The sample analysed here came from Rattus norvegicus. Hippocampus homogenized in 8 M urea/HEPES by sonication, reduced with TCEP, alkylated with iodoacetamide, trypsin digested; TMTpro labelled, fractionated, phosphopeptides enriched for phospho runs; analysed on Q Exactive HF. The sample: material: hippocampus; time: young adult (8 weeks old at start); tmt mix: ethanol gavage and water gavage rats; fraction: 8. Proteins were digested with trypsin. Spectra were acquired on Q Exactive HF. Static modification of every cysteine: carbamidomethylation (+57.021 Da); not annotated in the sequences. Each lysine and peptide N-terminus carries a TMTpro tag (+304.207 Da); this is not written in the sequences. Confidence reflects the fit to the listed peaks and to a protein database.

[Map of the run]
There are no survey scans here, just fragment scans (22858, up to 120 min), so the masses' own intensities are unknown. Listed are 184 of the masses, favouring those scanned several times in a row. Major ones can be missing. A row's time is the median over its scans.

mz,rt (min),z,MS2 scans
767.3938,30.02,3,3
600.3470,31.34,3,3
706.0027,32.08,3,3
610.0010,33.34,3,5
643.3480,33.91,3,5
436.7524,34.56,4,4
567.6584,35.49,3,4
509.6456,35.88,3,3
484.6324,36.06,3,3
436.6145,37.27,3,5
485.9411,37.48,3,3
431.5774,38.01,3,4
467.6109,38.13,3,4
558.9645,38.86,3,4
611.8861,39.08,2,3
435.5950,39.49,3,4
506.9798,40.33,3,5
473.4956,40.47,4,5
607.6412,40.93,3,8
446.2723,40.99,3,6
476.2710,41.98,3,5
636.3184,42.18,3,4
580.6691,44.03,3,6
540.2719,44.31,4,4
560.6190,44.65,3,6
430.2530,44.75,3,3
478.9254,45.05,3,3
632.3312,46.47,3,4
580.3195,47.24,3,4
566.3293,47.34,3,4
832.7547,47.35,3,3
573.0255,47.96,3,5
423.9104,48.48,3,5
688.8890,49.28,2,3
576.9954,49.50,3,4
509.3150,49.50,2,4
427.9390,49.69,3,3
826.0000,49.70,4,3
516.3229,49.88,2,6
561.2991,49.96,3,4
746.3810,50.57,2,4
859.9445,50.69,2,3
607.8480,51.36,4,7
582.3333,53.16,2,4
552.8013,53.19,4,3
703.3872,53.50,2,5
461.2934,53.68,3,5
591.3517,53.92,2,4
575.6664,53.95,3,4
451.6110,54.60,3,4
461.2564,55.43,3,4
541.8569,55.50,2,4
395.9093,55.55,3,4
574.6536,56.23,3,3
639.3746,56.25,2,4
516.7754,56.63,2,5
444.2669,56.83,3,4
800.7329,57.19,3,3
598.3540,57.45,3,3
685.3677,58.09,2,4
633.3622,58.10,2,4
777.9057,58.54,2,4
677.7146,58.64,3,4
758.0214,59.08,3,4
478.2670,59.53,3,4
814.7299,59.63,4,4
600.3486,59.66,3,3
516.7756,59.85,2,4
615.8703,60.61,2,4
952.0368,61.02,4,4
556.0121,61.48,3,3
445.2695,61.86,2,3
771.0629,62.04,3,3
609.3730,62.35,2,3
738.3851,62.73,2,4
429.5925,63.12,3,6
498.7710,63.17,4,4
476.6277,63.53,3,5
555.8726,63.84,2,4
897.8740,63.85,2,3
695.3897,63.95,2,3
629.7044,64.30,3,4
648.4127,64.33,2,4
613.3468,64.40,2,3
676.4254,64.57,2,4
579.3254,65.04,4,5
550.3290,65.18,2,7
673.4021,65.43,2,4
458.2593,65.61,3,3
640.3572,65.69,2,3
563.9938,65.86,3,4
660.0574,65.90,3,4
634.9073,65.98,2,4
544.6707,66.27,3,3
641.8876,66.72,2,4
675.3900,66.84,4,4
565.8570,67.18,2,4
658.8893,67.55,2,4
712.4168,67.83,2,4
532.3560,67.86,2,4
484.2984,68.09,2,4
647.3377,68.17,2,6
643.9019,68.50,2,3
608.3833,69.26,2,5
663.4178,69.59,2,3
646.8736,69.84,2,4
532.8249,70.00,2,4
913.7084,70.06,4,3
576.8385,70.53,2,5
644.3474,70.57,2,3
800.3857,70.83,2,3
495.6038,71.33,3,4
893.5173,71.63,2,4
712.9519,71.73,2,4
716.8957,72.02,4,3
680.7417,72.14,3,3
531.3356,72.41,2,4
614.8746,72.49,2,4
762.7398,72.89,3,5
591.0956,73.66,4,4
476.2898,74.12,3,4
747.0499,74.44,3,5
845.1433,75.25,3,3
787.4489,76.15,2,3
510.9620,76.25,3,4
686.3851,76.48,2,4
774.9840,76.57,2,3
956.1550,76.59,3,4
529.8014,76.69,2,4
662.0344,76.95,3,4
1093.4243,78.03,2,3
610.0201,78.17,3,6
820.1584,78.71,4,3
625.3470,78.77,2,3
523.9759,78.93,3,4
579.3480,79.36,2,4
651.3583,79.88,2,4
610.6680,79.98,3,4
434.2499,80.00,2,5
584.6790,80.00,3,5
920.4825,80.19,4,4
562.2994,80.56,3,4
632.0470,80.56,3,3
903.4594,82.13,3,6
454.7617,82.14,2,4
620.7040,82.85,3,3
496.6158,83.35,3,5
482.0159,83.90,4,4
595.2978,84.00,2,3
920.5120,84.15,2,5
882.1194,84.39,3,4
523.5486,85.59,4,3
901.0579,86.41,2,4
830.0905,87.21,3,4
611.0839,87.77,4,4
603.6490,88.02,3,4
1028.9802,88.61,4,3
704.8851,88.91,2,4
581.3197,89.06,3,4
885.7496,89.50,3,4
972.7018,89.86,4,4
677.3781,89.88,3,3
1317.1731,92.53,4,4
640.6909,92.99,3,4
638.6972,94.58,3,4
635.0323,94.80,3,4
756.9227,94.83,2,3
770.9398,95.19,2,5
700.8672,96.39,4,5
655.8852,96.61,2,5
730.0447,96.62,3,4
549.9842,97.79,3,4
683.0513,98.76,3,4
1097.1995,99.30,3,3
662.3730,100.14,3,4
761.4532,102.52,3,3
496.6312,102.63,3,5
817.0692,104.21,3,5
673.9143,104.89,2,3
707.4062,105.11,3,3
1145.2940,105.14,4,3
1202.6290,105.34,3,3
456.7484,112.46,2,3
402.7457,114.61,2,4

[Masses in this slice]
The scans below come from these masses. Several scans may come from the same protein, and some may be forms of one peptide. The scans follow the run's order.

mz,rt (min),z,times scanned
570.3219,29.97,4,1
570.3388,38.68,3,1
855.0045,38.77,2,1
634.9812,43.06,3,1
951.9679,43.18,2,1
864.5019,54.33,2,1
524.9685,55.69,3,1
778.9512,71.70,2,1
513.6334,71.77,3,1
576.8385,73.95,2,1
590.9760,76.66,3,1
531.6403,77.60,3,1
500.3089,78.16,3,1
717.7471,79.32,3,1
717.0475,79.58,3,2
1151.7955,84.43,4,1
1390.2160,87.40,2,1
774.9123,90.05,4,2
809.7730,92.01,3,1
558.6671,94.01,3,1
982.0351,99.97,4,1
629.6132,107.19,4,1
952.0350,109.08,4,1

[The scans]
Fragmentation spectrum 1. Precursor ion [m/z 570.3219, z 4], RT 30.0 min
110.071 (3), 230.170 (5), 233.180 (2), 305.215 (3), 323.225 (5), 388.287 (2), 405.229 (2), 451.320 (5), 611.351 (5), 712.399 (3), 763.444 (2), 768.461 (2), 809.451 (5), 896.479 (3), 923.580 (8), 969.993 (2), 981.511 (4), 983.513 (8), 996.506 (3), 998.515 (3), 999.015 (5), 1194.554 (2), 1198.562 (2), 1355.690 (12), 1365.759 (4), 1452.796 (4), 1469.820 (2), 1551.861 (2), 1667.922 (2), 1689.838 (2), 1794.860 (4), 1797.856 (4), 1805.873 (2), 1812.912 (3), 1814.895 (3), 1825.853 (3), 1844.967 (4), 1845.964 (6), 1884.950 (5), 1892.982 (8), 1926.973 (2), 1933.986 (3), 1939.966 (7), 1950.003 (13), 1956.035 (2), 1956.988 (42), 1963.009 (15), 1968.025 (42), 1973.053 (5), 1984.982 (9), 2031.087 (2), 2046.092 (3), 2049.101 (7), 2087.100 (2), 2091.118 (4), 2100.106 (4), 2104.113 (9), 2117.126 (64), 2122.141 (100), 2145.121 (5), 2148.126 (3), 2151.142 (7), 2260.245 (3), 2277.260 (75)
Matched peaks: 1355.690 y9; 923.580 b3; 809.451 y4; 451.320 y1; 611.351 y2; 1365.759 b7-NH3; 1452.796 b8-NH3; 305.215 whole tag; 896.479 y5; 712.399 y3; 405.229 y4++; 1667.922 b10; 1469.820 b8
Putative peptide: KADSRSESPTCK
Probability correct: 0.90
Other possibilities: none found
Source protein: FXYD domain-containing ion transport regulator 7 (Fxyd7, P59649)

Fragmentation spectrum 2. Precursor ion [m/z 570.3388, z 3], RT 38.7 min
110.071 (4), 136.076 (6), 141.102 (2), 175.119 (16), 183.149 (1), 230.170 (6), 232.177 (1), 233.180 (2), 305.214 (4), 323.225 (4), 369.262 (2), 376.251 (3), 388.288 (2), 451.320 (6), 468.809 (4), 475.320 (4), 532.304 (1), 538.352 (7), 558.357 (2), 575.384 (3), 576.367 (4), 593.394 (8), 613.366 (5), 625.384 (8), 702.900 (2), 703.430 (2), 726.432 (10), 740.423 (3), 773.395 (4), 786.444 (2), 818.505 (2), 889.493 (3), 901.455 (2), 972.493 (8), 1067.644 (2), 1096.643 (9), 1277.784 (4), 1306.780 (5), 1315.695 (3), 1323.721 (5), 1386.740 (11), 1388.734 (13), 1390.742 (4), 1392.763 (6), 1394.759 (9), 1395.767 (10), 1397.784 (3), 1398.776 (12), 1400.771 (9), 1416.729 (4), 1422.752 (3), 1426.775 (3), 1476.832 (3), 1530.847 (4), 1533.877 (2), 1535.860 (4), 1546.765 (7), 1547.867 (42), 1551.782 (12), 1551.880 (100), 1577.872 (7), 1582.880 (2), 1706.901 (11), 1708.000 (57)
Matched peaks: 175.119 y1; 1096.643 b4; 972.493 y8; 1306.780 b6; 613.366 y5; 773.395 y6; 305.214 whole tag; 468.809 b3++; 901.455 y7; 703.430 b7++; 369.262 b1++
Putative peptide: KAQCPIVER
Probability correct: 0.90
Other possibilities: none found
Source protein: Small ribosomal subunit protein uS7 (Rps5, P24050)

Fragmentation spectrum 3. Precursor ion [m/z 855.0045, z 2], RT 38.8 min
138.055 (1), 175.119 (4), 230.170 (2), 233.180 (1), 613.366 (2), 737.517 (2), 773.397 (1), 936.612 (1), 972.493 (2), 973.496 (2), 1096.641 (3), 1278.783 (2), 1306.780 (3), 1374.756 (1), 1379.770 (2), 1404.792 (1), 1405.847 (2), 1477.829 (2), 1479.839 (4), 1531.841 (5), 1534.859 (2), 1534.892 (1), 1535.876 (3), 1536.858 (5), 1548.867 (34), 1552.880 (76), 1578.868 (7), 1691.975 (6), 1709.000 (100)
Same neutral mass as scan 2, at another charge and at about the same time. The peaks in common include that scan's b4, b6, y1, y5, y6 and y8.
Matched peaks: 1709.000 p; 175.119 y1; 1096.641 b4; 1306.780 b6; 613.366 y5; 737.517 b1; 973.496 y8 M+1; 1405.847 b7; 1278.783 a6; 972.493 y8; 936.612 b3; 1534.892 b8; 773.397 y6
Putative peptide: KAQCPIVER
Probability correct: 0.90
Other possibilities: none found
Source protein: Small ribosomal subunit protein uS7 (Rps5, P24050)

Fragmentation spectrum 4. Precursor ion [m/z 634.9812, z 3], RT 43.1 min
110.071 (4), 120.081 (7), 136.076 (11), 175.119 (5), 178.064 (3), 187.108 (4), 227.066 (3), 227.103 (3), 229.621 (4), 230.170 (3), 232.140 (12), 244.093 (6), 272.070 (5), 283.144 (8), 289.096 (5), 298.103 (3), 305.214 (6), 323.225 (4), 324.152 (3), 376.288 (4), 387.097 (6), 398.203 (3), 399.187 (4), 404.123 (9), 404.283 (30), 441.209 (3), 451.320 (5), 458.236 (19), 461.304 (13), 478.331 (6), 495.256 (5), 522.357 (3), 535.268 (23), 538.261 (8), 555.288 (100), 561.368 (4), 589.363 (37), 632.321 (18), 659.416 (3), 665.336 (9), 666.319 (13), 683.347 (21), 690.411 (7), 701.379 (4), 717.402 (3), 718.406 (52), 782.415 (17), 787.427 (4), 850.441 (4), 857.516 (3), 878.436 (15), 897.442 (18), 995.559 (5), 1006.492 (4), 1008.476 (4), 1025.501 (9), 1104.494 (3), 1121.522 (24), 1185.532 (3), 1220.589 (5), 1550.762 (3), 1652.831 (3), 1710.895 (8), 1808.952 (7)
Matched peaks: 555.288 y5; 718.406 b4; 589.363 b3; 404.283 b1; 1121.522 b7; 683.347 y6; 458.236 y4; 897.442 y8; 782.415 y7; 878.436 b5; 666.319 y6-NH3; 461.304 b2; 232.140 y2; 404.123 int CQD; 665.336 y6-H2O; 1025.501 y9; 538.261 y5-NH3; 690.411 a4; 244.093 int QD; 305.214 whole tag; 175.119 y1; 289.096 int CQ; 1220.589 b8; 376.288 a1; 850.441 a5; 561.368 a3; 1006.492 b6; 701.379 b4-NH3; 1008.476 y9-NH3; 229.621 y4++; 1185.532 y10; 441.209 y4-NH3; 227.103 int PE; 1104.494 b7-NH3
Putative peptide: VGQECQDVQPPEGR
Probability correct: 0.99
Other possibilities: none found
Source protein: Pleckstrin homology domain-containing family B member 1 (Plekhb1, Q9WU68)

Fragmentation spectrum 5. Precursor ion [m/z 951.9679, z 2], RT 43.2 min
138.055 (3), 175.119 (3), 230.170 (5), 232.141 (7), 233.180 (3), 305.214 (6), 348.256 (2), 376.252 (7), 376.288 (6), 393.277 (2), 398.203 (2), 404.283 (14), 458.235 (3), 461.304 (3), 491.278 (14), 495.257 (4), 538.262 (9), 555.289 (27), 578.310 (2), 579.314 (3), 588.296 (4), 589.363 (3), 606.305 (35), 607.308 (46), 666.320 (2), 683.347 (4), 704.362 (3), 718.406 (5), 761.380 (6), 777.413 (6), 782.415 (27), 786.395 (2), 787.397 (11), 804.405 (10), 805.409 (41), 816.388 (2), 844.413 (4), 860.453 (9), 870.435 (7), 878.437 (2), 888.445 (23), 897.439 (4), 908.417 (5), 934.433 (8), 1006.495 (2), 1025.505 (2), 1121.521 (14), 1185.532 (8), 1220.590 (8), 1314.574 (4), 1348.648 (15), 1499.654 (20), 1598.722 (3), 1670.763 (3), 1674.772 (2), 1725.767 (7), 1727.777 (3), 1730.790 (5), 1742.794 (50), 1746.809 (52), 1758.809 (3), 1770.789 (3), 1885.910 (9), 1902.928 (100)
The same neutral mass as scan 4, in a different charge state and at about the same time. The peaks in common include that scan's y2, y4, y5, y6, y7, y8, y9 and y10.
Matched peaks: 1902.928 p; 555.289 y5; 782.415 y7; 1499.654 y13; 1348.648 b9; 404.283 b1; 1121.521 b7; 538.262 y5-NH3; 1185.532 y10; 1220.590 b8; 232.141 y2; 376.288 a1; 305.214 whole tag; 718.406 b4; 1314.574 y11; 683.347 y6; 897.439 y8; 589.363 b3; 175.119 y1; 458.235 y4; 461.304 b2; 878.437 b5; 1025.505 y9; 1006.495 b6; 666.320 y6-NH3
Putative peptide: VGQECQDVQPPEGR
Probability correct: 0.99
Other possibilities: none found
Source protein: Pleckstrin homology domain-containing family B member 1 (Plekhb1, Q9WU68)

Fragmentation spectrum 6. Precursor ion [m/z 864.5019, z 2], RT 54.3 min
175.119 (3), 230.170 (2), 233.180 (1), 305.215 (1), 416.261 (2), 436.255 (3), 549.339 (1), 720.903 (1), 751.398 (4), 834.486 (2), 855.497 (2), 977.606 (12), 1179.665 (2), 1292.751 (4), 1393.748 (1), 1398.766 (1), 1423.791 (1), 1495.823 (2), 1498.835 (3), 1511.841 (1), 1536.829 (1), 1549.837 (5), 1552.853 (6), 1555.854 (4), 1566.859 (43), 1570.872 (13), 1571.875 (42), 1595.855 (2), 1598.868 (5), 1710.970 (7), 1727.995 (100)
Matched peaks: 1727.995 p; 977.606 y5; 1292.751 y8; 751.398 b4; 175.119 y1; 436.255 b1; 416.261 y3; 1179.665 y7; 855.497 p-H2O++; 305.215 whole tag; 549.339 b2; 720.903 b7++
Putative peptide: MLSDKEQLR
Probability correct: 0.90
Other possibilities: none found
Source protein: Cullin-associated NEDD8-dissociated protein 1 (Cand1, P97536)

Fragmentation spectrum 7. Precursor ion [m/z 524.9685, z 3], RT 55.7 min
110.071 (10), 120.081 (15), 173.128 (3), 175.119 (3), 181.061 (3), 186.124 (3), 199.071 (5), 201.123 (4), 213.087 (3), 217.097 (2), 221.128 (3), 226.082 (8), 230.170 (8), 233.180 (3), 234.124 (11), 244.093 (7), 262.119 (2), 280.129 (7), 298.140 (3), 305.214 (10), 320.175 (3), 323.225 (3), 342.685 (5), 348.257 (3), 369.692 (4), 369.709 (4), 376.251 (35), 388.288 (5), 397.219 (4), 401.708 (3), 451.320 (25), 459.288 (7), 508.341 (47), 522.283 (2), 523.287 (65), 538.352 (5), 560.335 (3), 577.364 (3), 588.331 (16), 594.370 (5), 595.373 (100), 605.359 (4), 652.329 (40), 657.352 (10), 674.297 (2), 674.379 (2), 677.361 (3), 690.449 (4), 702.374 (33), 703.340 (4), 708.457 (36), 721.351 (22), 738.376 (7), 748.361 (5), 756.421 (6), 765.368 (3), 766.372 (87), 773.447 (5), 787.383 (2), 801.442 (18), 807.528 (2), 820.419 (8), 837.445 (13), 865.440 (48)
Matched peaks: 595.373 y3; 766.372 b4; 523.287 b2; 865.440 b5; 508.341 y2; 652.329 b3; 708.457 y4; 376.251 b1; 702.374 b4-CH4SO; 451.320 y1; 801.442 b5-CH4SO; 588.331 b3-CH4SO; 837.445 a5; 305.214 whole tag; 226.082 int EN-H2O; 244.093 int EN; 738.376 a4; 459.288 b2-CH4SO; 748.361 b4-H2O; 690.449 y4-H2O; 201.123 int LS; 173.128 int LS-CO; 348.257 a1; 577.364 y3-H2O; 807.528 y5
Putative peptide: AM(ox)ENVLSGK
Probability correct: 0.99
Other possibilities: none found
Source protein: NADH dehydrogenase [ubiquinone] 1 alpha subcomplex subunit 2 (Ndufa2, D3ZS58)

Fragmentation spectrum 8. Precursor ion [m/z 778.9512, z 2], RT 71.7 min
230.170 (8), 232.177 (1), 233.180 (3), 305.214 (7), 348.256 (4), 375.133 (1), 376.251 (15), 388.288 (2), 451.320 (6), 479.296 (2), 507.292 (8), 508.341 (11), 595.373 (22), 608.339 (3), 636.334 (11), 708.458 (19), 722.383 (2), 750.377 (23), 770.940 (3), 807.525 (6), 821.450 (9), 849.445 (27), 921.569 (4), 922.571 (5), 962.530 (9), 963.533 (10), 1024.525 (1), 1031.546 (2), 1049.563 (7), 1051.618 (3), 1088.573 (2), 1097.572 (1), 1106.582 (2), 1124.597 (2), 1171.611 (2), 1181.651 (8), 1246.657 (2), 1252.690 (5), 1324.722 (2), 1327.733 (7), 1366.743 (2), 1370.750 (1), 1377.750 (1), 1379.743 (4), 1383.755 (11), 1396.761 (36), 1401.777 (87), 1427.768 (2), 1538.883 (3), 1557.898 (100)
Against scan 7, this peptide measures about 16.00 Da lighter. Recurring here: scan 7's b1, y1, y2, y3, y4 and y5. Moved by the same mass: that scan's b2 to 507.292, b3 to 636.334, b4 to 750.377, b5 to 849.445.
Matched peaks: 849.445 b5; 750.377 b4; 595.373 y3; 708.458 y4; 376.251 b1; 508.341 y2; 636.334 b3; 963.533 b6 M+1; 821.450 a5; 962.530 b6; 507.292 b2; 1181.651 y8; 1049.563 b7; 305.214 whole tag; 451.320 y1; 807.525 y5; 922.571 y6 M+1; 921.569 y6; 348.256 a1; 608.339 a3; 722.383 a4; 1106.582 b8; 1031.546 b7-H2O; 1088.573 b8-H2O; 479.296 a2; 375.133 int MEN
Putative peptide: AMENVLSGK
Probability correct: 0.99
Other possibilities: none found
Source protein: NADH dehydrogenase [ubiquinone] 1 alpha subcomplex subunit 2 (Ndufa2, D3ZS58)

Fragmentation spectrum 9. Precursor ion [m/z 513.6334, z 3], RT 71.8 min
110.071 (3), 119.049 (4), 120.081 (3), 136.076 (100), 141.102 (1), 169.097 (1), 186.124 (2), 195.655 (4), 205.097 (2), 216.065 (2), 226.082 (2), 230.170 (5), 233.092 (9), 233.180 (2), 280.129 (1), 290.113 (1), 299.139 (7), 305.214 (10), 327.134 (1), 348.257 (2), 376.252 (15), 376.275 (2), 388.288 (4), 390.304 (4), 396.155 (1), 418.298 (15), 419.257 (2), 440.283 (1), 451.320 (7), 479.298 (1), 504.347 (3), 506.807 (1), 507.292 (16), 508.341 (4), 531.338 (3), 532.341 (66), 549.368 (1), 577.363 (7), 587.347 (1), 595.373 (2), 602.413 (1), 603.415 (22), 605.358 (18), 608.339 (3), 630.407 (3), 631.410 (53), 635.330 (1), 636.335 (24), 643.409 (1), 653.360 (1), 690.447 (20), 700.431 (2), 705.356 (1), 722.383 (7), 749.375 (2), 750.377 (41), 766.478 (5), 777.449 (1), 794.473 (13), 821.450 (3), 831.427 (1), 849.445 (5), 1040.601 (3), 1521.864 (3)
Against scan 8, the neutral mass is about 18.01 Da lighter. The peaks in common include scan 8's b1, b2, b3, b4, b5, y1 and y2. Shifted by that mass: scan 8's y3 to 577.363, y4 to 690.447.
Matched peaks: 750.377 b4; 636.335 b3; 690.447 y4; 507.292 b2; 376.252 b1; 305.214 whole tag; 451.320 y1; 577.363 y3; 722.383 a4; 849.445 b5; 508.341 y2; 608.339 a3; 821.450 a5; 348.257 a1; 479.298 a2
Putative peptide: AMENVLS(-h2o)GK
Probability correct: 0.75
Other possibilities: other - 0.25
Source protein: NADH dehydrogenase [ubiquinone] 1 alpha subcomplex subunit 2 (Ndufa2, D3ZS58), if the peptide is right

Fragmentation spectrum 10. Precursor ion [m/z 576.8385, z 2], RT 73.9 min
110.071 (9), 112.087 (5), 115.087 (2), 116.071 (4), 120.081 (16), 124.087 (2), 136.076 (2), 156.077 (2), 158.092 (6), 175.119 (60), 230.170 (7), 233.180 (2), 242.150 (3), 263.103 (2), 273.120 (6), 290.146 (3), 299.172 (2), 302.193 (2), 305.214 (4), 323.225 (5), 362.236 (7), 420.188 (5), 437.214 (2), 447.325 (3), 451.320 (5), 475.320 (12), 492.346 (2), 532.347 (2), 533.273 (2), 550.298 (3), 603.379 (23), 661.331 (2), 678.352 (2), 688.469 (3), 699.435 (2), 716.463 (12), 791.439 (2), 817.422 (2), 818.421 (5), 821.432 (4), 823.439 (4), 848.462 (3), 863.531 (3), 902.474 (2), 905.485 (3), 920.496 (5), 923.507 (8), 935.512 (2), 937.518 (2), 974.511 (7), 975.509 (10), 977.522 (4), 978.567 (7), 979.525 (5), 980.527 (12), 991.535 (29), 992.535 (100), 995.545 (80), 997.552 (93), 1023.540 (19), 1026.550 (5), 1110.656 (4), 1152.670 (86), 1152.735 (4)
Matched peaks: 1152.670 p; 175.119 y1; 603.379 b3; 120.081 Imm-F; 716.463 b4; 475.320 b2; 978.567 b6; 362.236 b1; 273.120 y2-NH3; 158.092 y1-NH3; 420.188 y3-NH3; 112.087 Imm-R-NH3; 305.214 whole tag; 550.298 y4; 863.531 b5; 447.325 a2; 290.146 y2; 688.469 a4; 437.214 y3; 791.439 y6; 678.352 y5; 661.331 y5-NH3; 533.273 y4-NH3; 699.435 b4-NH3
Putative peptide: GIQLFDR
Probability correct: 0.99
Other possibilities: none found
Source protein: Sodium-driven chloride bicarbonate exchanger (Slc4a10, Q80ZA5) (or a close relative)

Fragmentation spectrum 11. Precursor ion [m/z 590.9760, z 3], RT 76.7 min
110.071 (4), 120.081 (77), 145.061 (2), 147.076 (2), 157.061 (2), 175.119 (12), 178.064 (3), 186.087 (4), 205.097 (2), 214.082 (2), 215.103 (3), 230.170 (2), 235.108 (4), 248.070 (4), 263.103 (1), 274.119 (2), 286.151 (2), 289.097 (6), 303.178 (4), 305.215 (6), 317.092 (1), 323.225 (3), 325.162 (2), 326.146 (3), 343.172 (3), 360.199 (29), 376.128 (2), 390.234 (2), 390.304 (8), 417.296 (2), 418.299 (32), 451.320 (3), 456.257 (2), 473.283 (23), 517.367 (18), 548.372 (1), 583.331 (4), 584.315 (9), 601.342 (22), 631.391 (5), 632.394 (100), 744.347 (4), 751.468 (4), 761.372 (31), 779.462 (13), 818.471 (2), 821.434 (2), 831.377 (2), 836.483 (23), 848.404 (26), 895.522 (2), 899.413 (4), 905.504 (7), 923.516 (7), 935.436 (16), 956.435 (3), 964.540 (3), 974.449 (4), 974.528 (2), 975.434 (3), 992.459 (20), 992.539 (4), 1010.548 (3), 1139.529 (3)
Matched peaks: 632.394 b3; 120.081 Imm-F; 418.299 b1; 761.372 y6; 360.199 y3; 848.404 y7; 473.283 y4; 836.483 b5; 601.342 y5; 992.459 y9; 517.367 b2; 935.436 y8; 779.462 b4; 175.119 y1; 584.315 y5-NH3; 390.304 a1; 923.516 b6; 905.504 b6-H2O; 289.097 int CQ; 305.215 whole tag; 974.449 y9-H2O; 744.347 y6-NH3; 992.539 b7-H2O; 751.468 a4; 303.178 y2; 248.070 int SC; 186.087 int GQ; 235.108 int DF-CO; 1010.548 b7; 343.172 y3-NH3; 215.103 int VD; 975.434 y9-NH3; 1139.529 y10; 456.257 y4-NH3; 831.377 y7-NH3; 205.097 int FG; 376.128 int SCQ; 145.061 int GS; 895.522 a6; 286.151 y2-NH3; 818.471 b5-H2O; 263.103 int DF
Putative peptide: IVDFGSSCQLGQR
Probability correct: 0.99
Other possibilities: none found
Source protein: Dual specificity tyrosine-phosphorylation-regulated kinase 1A (Dyrk1a, Q63470)

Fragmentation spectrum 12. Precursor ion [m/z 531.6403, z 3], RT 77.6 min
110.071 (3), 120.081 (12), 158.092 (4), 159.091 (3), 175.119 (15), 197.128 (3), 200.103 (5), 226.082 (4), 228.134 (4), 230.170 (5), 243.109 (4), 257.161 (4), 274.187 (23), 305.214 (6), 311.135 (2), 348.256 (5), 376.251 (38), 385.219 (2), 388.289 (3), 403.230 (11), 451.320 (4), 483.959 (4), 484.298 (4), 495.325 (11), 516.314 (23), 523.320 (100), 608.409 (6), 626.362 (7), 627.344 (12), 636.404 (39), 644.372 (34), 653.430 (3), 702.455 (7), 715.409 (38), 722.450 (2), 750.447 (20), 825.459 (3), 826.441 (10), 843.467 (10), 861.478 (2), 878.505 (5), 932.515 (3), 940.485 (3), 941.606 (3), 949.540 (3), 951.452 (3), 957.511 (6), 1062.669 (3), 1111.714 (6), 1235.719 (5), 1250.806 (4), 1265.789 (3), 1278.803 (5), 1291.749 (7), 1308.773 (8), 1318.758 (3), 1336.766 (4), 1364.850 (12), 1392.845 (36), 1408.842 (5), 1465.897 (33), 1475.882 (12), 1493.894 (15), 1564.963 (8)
Matched peaks: 523.320 b2; 636.404 b3; 376.251 b1; 715.409 y6; 644.372 y5; 274.187 y2; 516.314 y4; 750.447 b4; 175.119 y1; 627.344 y5-NH3; 120.081 Imm-F; 403.230 y3; 495.325 a2; 843.467 y7; 826.441 y7-NH3; 626.362 y5-H2O; 957.511 y8; 305.214 whole tag; 608.409 a3; 348.256 a1; 878.505 b5; 200.103 int QA; 158.092 y1-NH3; 228.134 int LN; 243.109 int NQ; 257.161 y2-NH3; 825.459 y7-H2O; 940.485 y8-NH3; 949.540 b6; 932.515 b6-NH3; 722.450 a4; 861.478 b5-NH3; 385.219 y3-H2O
Putative peptide: AFLNQAQIEVR
Probability correct: 0.99
Other possibilities: none found
Source protein: Dual specificity tyrosine-phosphorylation-regulated kinase 1A (Dyrk1a, Q63470)

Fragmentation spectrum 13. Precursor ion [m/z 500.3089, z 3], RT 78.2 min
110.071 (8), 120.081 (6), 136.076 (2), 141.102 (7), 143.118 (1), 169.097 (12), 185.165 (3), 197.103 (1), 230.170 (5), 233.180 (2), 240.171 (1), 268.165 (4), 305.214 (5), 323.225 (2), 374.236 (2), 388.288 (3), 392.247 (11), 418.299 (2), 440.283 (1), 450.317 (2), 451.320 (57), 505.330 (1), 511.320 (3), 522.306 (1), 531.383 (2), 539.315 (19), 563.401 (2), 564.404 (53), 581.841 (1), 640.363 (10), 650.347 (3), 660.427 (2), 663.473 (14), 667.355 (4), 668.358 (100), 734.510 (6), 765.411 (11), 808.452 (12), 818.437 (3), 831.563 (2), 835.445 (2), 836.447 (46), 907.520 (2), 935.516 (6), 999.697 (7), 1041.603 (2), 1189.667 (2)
Matched peaks: 668.358 b3; 451.320 y1; 564.404 y2; 836.447 b5; 539.315 b2; 663.473 y3; 169.097 int PA; 808.452 a5; 765.411 b4; 392.247 b1; 640.363 a3; 141.102 int PA-CO; 120.081 Imm-F; 935.516 b6; 734.510 y4; 305.214 whole tag; 268.165 int PAV; 511.320 a2; 818.437 b5-H2O; 650.347 b3-H2O; 831.563 y5; 907.520 a6
Putative peptide: SFEPAVLK
Probability correct: 0.99
Other possibilities: none found
Source protein: Alpha-ketoglutarate-dependent dioxygenase FTO (Fto, Q2A121)

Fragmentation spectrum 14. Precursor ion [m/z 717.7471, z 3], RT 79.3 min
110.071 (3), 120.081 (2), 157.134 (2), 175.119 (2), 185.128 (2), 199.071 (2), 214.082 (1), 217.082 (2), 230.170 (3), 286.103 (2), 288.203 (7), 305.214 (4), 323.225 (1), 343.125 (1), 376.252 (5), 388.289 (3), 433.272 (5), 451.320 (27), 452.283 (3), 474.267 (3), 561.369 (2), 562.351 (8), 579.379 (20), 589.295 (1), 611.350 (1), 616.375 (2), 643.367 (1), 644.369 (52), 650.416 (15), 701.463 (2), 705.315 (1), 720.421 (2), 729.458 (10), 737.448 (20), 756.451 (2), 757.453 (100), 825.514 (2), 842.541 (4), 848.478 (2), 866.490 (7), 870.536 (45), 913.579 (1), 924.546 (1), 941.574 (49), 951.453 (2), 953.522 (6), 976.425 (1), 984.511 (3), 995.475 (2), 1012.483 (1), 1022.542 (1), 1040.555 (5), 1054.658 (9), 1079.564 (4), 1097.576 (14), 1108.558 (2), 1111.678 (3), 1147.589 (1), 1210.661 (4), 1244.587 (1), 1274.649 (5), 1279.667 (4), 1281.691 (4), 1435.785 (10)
Matched peaks: 757.453 b5; 644.369 b4; 941.574 b7; 870.536 b6; 451.320 y1; 737.448 y4; 579.379 y2; 650.416 y3; 1097.576 y8; 729.458 a5; 1054.658 b8; 562.351 y2-NH3; 866.490 y5; 953.522 y6; 1040.555 y7; 433.272 b2; 376.252 b1; 842.541 a6; 1281.691 y10; 305.214 whole tag; 1079.564 y8-H2O; 1210.661 y9; 1111.678 b9; 185.128 int IA; 157.134 int IA-CO; 848.478 y5-H2O; 199.071 int SE-H2O; 561.369 y2-H2O; 217.082 int SE; 616.375 a4; 720.421 y4-NH3; 924.546 b7-NH3; 1022.542 y7-H2O; 913.579 a7
Putative peptide: AGPNLIAIGSSESAQK
Probability correct: 0.99
Other possibilities: none found
Source protein: N(G),N(G)-dimethylarginine dimethylaminohydrolase 1 (Ddah1, O08557)

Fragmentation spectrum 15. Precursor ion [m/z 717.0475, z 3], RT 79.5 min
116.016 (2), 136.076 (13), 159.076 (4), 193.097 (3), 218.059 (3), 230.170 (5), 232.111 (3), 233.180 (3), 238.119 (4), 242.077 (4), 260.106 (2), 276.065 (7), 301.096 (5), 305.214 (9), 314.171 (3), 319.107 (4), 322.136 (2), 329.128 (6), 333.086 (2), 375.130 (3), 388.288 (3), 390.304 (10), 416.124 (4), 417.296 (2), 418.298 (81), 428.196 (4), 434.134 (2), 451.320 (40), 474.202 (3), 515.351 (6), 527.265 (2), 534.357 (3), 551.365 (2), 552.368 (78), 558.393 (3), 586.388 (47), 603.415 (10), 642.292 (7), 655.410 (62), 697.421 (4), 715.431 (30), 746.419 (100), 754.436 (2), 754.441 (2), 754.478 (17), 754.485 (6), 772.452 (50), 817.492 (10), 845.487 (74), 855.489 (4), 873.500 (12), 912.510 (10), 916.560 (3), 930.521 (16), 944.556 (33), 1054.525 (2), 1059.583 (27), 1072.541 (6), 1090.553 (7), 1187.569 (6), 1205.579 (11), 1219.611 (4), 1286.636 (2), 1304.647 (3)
Matched peaks: 746.419 b4; 418.298 b1; 552.368 y2; 845.487 b5; 772.452 y4; 586.388 b3; 451.320 y1; 944.556 b6; 715.431 y3; 1059.583 b7; 930.521 y6; 136.076 Imm-Y; 873.500 y5; 1205.579 y8; 912.510 y6-H2O; 817.492 a5; 390.304 a1; 305.214 whole tag; 1090.553 y7; 276.065 int DC; 642.292 int PACVVD; 515.351 b2; 1187.569 y8-H2O; 329.128 int PAC; 1072.541 y7-H2O; 301.096 int CGT-H2O; 428.196 int PACV; 855.489 y5-H2O; 159.076 int GT; 319.107 int CGT; 1219.611 b8; 697.421 y3-H2O; 314.171 int VVD; 558.393 a3; 218.059 int CG; 474.202 int CVVD; 375.130 int VDC; 232.111 int CV-CO; 916.560 a6; 534.357 y2-H2O; 1304.647 y9; 754.441 y4-H2O; 260.106 int CV; 333.086 int DCG; 1286.636 y9-H2O; 434.134 int DCGT; 527.265 int PACVV
Putative peptide: LPACVVDCGTGYTK
Probability correct: 0.99
Other possibilities: none found
Source protein: Actin-related protein 3 (Actr3, Q4V7C7)

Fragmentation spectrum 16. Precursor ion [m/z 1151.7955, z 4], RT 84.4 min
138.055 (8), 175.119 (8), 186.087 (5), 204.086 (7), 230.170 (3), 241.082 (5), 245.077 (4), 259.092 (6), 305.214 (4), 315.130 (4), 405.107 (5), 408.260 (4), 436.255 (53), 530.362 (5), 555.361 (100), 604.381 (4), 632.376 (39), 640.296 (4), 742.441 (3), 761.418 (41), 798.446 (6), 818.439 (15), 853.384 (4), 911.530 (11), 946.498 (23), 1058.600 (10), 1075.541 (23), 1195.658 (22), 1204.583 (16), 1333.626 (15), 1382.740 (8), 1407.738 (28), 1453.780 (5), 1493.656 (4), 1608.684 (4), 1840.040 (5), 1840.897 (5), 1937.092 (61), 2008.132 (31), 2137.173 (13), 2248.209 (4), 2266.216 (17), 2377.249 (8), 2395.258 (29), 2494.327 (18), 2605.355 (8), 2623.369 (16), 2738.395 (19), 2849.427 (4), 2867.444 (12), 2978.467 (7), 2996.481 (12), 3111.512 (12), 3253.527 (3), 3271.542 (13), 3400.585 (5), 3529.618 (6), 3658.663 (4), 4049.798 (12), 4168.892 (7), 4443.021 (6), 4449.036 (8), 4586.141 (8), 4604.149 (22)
Matched peaks: 555.361 y5; 1937.092 y14; 436.255 b1; 761.418 b4; 632.376 b3; 2008.132 y15; 2395.258 y18; 1407.738 y12; 946.498 b6; 1075.541 b7; 4604.149 p; 1195.658 y10; 2738.395 y21; 2494.327 y19; 2266.216 y17; 1204.583 b8; 2623.369 y20; 1333.626 b9; 818.439 b5; 3271.542 y25; 2137.173 y16; 3111.512 y24; 4049.798 b29; 2996.481 y23; 2867.444 y22; 911.530 y8; 1058.600 y9; 2605.355 y20-H2O; 175.119 y1; 2377.249 y18-H2O; 4168.892 y33; 2978.467 y23-H2O; 259.092 int EE; 798.446 y7; 3529.618 y27; 241.082 int EE-H2O; 186.087 int GQ; 3400.585 y26; 530.362 int PK; 1840.040 y13; 405.107 int ECD; 408.260 a1; 2849.427 y22-H2O; 305.214 whole tag; 245.077 int DE; 1608.684 b11; 1493.656 b10; 2248.209 y17-H2O; 3658.663 y28; 315.130 int EGQ; 640.296 int PVEGQE; 604.381 a3; 3253.527 y25-H2O; 742.441 int PKPD
Putative peptide: MPVEGQEEECDEEDEVEEEAPKPDHFIQDPAVLR
Probability correct: 0.99
Other possibilities: none found
Source protein: Activating signal cointegrator 1 complex subunit 2 (Ascc2, A0A8I6ANY1)

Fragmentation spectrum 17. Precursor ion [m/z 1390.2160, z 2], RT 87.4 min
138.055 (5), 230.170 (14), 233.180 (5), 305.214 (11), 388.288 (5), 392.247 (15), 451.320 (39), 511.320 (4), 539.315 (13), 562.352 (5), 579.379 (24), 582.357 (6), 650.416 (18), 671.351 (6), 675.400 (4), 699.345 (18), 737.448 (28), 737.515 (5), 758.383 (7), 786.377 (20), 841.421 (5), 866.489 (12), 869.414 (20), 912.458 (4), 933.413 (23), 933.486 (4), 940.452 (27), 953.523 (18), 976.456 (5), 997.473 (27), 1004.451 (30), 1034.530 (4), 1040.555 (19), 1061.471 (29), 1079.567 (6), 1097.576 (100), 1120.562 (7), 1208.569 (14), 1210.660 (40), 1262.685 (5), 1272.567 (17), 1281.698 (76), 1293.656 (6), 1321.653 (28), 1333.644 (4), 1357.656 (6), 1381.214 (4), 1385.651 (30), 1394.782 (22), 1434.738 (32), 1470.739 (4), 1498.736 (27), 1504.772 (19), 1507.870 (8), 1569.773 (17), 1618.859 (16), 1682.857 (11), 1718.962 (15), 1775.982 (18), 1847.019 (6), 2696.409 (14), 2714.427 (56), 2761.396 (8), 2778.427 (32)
Relative to scan 14, this peptide measures about 628.20 Da heavier. The peaks in common include that scan's y3, y4, y5, y6, y7, y8, y9 and y10. Shifted by that mass: scan 14's b1 to 1004.451 (b6 here), b2 to 1061.471 (b7 here), b4 to 1272.567 (b9 here), b5 to 1385.651 (b10 here), b6 to 1498.736 (b11 here).
Matched peaks: 1097.576 y8; 1281.698 y10; 1210.660 y9; 451.320 y1; 1434.738 b11-CH4SO; 1385.651 b10; 1004.451 b6; 1061.471 b7; 737.448 y4; 1321.653 b10-CH4SO; 1498.736 b11; 940.452 b6-CH4SO; 997.473 b7-CH4SO; 579.379 y2; 933.413 b5; 1394.782 y11; 869.414 b5-CH4SO; 786.377 b4; 1040.555 y7; 699.345 b3; 953.523 y6; 650.416 y3; 1775.982 y15; 1569.773 b12; 1272.567 b9; 1618.859 b13-CH4SO; 1718.962 y14; 392.247 b1; 1208.569 b9-CH4SO; 539.315 b2; 866.489 y5; 1682.857 b13; 305.214 whole tag; 1507.870 y12; 758.383 a4; 1847.019 y16; 1357.656 a10; 671.351 a3; 1079.567 y8-H2O; 562.352 y2-NH3; 976.456 a6; 511.320 a2; 1381.214 p-H2O++; 1470.739 a11
Putative peptide: SFCSM(ox)AGPNLIAIGSSESAQK
Probability correct: 0.99
Other possibilities: none found
Source protein: N(G),N(G)-dimethylarginine dimethylaminohydrolase 1 (Ddah1, O08557)

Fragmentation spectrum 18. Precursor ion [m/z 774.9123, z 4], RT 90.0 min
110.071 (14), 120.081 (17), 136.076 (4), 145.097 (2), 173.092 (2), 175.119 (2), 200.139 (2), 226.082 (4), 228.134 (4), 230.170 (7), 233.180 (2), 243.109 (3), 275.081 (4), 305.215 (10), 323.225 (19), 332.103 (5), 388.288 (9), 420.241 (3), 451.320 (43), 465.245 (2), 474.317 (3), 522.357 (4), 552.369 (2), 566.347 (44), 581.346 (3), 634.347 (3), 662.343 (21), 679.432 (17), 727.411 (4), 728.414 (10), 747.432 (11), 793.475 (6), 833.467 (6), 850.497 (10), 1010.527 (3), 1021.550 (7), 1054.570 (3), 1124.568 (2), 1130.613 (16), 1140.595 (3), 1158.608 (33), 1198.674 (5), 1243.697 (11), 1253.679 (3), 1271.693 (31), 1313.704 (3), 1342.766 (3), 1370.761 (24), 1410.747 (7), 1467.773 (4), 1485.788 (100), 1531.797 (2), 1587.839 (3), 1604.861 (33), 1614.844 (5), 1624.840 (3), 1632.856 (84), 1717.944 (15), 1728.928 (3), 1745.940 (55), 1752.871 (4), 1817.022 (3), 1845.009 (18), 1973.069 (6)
Matched peaks: 1485.788 b11; 1632.856 b12; 1745.940 b13; 566.347 y2; 451.320 y1; 1158.608 b8; 1604.861 a12; 1271.693 b9; 1370.761 b10; 1845.009 b14; 120.081 Imm-F; 679.432 y3; 1130.613 a8; 1717.944 a13; 110.071 Imm-H; 1243.697 a9; 850.497 y5; 305.215 whole tag; 1021.550 b7; 793.475 y4; 833.467 y5-NH3; 1973.069 b15; 1614.844 b12-H2O; 332.103 int NCG; 275.081 int NC; 1467.773 b11-H2O; 228.134 int VQ; 1342.766 a10; 1010.527 y6; 243.109 int QN; 1728.928 b13-NH3; 1253.679 b9-H2O; 1140.595 b8-H2O; 1817.022 a14; 200.139 int VQ-CO; 465.245 int HLVD; 1124.568 y7
Putative peptide: TADQTSLHLVDFLVQNCGNLDK
Probability correct: 0.99
Other possibilities: none found
Source protein: Arf-GAP with SH3 domain, ANK repeat and PH domain-containing protein 1 (Asap1, Q1AAU6)

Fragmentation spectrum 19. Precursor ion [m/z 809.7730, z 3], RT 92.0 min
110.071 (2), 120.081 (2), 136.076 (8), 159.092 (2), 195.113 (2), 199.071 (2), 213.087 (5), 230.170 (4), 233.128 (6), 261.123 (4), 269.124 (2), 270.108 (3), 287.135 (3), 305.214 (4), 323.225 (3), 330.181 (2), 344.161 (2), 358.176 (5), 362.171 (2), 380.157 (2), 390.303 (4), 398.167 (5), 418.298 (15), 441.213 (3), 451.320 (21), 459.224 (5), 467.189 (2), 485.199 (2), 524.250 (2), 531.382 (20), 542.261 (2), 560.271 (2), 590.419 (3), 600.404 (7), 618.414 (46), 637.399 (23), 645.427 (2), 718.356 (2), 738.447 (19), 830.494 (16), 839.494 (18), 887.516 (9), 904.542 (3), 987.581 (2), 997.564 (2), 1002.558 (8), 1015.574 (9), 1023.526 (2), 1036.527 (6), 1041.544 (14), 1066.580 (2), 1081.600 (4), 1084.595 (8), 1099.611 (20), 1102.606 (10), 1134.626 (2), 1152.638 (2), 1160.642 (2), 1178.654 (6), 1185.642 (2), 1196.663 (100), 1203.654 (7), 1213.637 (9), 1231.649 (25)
Matched peaks: 1196.663 y7; 618.414 b3; 1231.649 b9; 637.399 y2; 451.320 y1; 531.382 b2; 1099.611 y6; 738.447 y3; 839.494 y4; 830.494 b5; 418.298 b1; 1102.606 b8; 1015.574 b7; 1213.637 b9-H2O; 887.516 b6; 136.076 Imm-Y; 1084.595 b8-H2O; 1002.558 y5; 1203.654 a9; 600.404 b3-H2O; 1178.654 y7-H2O; 233.128 int PY-CO; 358.176 int PPY; 459.224 int PPYT; 398.167 int PDGQ; 213.087 int PD; 1081.600 y6-H2O; 305.214 whole tag; 261.123 int PY; 390.303 a1; 590.419 a3; 270.108 int PDG; 987.581 a7; 560.271 int PPYTT; 362.171 int PYT; 195.113 int PP; 159.092 Imm-W; 344.161 int PYT-H2O; 997.564 b7-H2O; 485.199 int PDGQS
Putative peptide: LLSPDGQSEPPYTTWK
Probability correct: 0.99
Other possibilities: none found
Source protein: Nocturnin (Noct, Q9ET55)

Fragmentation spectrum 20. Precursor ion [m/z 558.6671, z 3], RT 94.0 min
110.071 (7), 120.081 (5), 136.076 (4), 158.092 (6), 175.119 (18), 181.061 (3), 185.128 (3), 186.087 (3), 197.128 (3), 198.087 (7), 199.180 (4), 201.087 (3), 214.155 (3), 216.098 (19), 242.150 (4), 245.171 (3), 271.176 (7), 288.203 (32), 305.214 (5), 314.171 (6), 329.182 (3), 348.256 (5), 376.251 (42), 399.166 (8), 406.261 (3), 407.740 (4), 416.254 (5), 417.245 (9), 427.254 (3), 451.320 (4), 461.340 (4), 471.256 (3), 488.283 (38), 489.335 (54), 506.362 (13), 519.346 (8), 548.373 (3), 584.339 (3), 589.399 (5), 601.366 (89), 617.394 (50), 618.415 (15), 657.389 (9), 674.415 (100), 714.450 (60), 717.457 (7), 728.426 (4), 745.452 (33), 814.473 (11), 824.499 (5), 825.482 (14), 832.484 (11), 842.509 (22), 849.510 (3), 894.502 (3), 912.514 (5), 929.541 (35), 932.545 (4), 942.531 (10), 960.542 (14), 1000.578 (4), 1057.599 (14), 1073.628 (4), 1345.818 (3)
Matched peaks: 674.415 b4; 601.366 y5; 714.450 y6; 489.335 b2; 617.394 b3; 376.251 b1; 488.283 y4; 929.541 y8; 745.452 b5; 288.203 y2; 842.509 y7; 216.098 int SQ; 175.119 y1; 960.542 b7; 1057.599 y10; 825.482 y7-NH3; 814.473 b6-H2O; 832.484 b6; 942.531 b7-H2O; 417.245 y3; 657.389 b4-NH3; 717.457 a5; 198.087 int SQ-H2O; 271.176 y2-NH3; 158.092 y1-NH3; 314.171 int IAE; 348.256 a1; 589.399 a3; 912.514 y8-NH3; 305.214 whole tag; 824.499 y7-H2O; 728.426 b5-NH3; 461.340 a2; 932.545 a7; 242.150 int LQ; 1000.578 y9; 1073.628 b8; 584.339 y5-NH3; 201.087 int AE; 185.128 int IA; 329.182 int SQI; 427.254 int IIAE; 471.256 y4-NH3; 186.087 int QG; 214.155 int LQ-CO
Putative peptide: ALQGASQIIAEIR
Probability correct: 0.99
Other possibilities: none found
Source protein: Dynamin-1-like protein (Dnm1l, O35303)

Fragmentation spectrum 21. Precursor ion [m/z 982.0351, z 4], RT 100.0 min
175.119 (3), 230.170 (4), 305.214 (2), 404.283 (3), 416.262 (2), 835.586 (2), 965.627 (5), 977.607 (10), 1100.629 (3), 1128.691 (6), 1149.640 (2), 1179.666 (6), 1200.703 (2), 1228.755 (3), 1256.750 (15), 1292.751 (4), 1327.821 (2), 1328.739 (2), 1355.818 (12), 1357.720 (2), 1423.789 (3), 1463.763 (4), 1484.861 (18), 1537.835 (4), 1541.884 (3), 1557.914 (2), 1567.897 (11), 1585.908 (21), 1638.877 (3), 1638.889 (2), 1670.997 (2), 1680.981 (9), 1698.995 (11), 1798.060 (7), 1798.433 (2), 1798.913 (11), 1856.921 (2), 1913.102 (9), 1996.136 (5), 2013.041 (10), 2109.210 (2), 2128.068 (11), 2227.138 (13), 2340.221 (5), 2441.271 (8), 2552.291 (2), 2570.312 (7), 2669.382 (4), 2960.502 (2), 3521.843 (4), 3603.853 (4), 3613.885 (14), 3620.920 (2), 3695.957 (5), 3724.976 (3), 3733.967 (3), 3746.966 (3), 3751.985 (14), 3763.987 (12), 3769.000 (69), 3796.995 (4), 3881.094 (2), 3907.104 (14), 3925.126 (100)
Compared with scan 6, this peptide measures about 2197.12 Da heavier. Recurring here: that scan's y1, y3, y5, y7 and y8.
Matched peaks: 3925.126 p; 1585.908 b8; 1484.861 b7; 1256.750 b5; 2227.138 y16; 1355.818 b6; 2128.068 y15; 1798.913 y12; 1567.897 b8-H2O; 1698.995 b9; 2013.041 y14; 977.607 y5; 1913.102 b11; 1680.981 b9-H2O; 2441.271 y18; 2570.312 y19; 1798.060 b10; 1179.666 y7; 1128.691 b4; 2340.221 y17; 965.627 b3; 1996.136 b12-H2O; 1292.751 y8; 1537.835 y10; 2669.382 y20; 3521.843 y24; 1423.789 y9; 175.119 y1; 1228.755 a5; 1638.877 y11; 404.283 b1; 3733.967 b24-NH3; 1670.997 a9; 416.262 y3; 1327.821 a6; 2109.210 b13-H2O; 1557.914 a8; 305.214 whole tag; 2552.291 y19-H2O; 2960.502 y22; 3620.920 b23-NH3
Putative peptide: VKEYQVETIVDTLCTNMLSDKEQLR
Probability correct: 0.99
Other possibilities: none found
Source protein: Cullin-associated NEDD8-dissociated protein 1 (Cand1, P97536)

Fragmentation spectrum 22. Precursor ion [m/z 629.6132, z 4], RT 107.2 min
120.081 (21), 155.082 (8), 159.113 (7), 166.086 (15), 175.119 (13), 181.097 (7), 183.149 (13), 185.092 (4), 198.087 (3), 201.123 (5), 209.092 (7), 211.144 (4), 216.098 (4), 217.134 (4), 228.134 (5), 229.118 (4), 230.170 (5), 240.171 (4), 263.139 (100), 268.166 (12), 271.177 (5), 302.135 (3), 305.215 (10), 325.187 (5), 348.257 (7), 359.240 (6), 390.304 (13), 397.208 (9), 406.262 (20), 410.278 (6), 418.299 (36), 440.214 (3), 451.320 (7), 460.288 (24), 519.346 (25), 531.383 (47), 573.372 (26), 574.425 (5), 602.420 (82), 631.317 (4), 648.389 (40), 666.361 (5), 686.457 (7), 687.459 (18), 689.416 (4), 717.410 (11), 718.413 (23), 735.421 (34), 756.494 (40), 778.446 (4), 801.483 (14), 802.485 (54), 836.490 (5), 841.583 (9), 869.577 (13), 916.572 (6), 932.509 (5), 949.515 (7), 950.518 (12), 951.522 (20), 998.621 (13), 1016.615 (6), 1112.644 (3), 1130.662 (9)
Matched peaks: 648.389 b3; 735.421 b4; 573.372 y5; 519.346 b2; 460.288 y4; 406.262 b1; 801.483 y7; 175.119 y1; 268.166 int PLG; 717.410 b4-H2O; 305.215 whole tag; 686.457 y6; 949.515 b6; 359.240 y3; 325.187 int PLGG; 228.134 int LGG; 271.177 y2-NH3; 302.135 int SVD
Putative peptide: TLESVDPLGGLNTIDILTAIR
Probability correct: 0.99
Other possibilities: none found
Source protein: Dynamin-1-like protein (Dnm1l, O35303)

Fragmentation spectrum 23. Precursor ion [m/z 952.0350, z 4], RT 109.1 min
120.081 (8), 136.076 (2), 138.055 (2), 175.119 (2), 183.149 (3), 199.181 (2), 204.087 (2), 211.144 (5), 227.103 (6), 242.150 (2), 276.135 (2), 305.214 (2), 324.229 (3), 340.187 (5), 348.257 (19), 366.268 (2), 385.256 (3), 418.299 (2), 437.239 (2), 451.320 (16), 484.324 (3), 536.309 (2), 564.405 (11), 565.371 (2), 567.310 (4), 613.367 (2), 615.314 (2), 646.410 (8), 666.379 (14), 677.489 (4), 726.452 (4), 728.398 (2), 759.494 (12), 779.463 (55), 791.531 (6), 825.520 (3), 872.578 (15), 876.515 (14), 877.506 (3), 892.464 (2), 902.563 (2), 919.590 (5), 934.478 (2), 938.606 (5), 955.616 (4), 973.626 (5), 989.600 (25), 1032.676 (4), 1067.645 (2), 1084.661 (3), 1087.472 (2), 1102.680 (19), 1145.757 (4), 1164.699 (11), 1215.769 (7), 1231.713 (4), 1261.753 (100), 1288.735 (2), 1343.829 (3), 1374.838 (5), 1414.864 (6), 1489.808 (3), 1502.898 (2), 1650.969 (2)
Matched peaks: 451.320 y1; 872.578 b5; 759.494 b4; 564.405 y2; 646.410 b3; 791.531 y4; 973.626 b6; 919.590 y5; 955.616 b6-H2O; 1145.757 y7; 677.489 y3; 1231.713 b8; 1032.676 y6; 1489.808 b11; 1084.661 b7-H2O; 418.299 b1; 305.214 whole tag; 902.563 y5-NH3; 1288.735 b9
Putative peptide: LLDIITEEGNSDGGIVVEDCLILLQNLLK
Probability correct: 0.99
Other possibilities: none found
Source protein: General vesicular transport factor p115 (Uso1, P41542)

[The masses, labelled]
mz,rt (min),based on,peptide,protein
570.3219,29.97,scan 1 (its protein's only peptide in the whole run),KADSRSESPTCK,Fxyd7 (rests on one peptide)
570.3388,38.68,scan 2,KAQCPIVER,Rps5
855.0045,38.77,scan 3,KAQCPIVER,Rps5
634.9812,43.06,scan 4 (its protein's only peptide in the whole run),VGQECQDVQPPEGR,Plekhb1 (rests on one peptide)
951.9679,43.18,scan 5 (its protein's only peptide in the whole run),VGQECQDVQPPEGR,Plekhb1 (rests on one peptide)
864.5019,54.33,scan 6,MLSDKEQLR,Cand1
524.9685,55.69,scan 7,AM(ox)ENVLSGK,Ndufa2
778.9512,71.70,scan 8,AMENVLSGK,Ndufa2
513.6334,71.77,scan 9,AMENVLS(-h2o)GK (uncertain),"Ndufa2, if the peptide is right"
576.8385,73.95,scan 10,GIQLFDR,Slc4a10 (or a close relative)
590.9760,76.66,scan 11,IVDFGSSCQLGQR,Dyrk1a
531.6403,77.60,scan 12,AFLNQAQIEVR,Dyrk1a
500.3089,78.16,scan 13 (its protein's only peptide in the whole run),SFEPAVLK,Fto (rests on one peptide)
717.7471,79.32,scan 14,AGPNLIAIGSSESAQK,Ddah1
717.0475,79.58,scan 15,LPACVVDCGTGYTK,Actr3
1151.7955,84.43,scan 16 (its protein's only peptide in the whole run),MPVEGQEEECDEEDEVEEEAPKPDHFIQDPAVLR,Ascc2 (rests on one peptide)
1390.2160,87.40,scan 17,SFCSM(ox)AGPNLIAIGSSESAQK,Ddah1
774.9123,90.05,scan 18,TADQTSLHLVDFLVQNCGNLDK,Asap1
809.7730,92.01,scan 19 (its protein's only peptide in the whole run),LLSPDGQSEPPYTTWK,Noct (rests on one peptide)
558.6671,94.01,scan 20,ALQGASQIIAEIR,Dnm1l
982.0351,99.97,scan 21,VKEYQVETIVDTLCTNMLSDKEQLR,Cand1
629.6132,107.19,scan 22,TLESVDPLGGLNTIDILTAIR,Dnm1l
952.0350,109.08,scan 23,LLDIITEEGNSDGGIVVEDCLILLQNLLK,Uso1

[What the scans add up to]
- Scans 6 and 21: 2 peptides of Cullin-associated NEDD8-dissociated protein 1 (Cand1, P97536). These scans cover residues 79-103 of its 1230 residues.
- Scans 11 and 12: 2 peptides of Dual specificity tyrosine-phosphorylation-regulated kinase 1A (Dyrk1a, Q63470). These scans cover residues 195-205 and 305-317 of its 763 residues.
- Scans 14 and 17: 2 peptides of N(G),N(G)-dimethylarginine dimethylaminohydrolase 1 (Ddah1, O08557). These scans cover residues 176-196 of its 285 residues.
- Scans 20 and 22: 2 peptides of Dynamin-1-like protein (Dnm1l, O35303). These scans cover residues 390-410 and 738-750 of its 755 residues.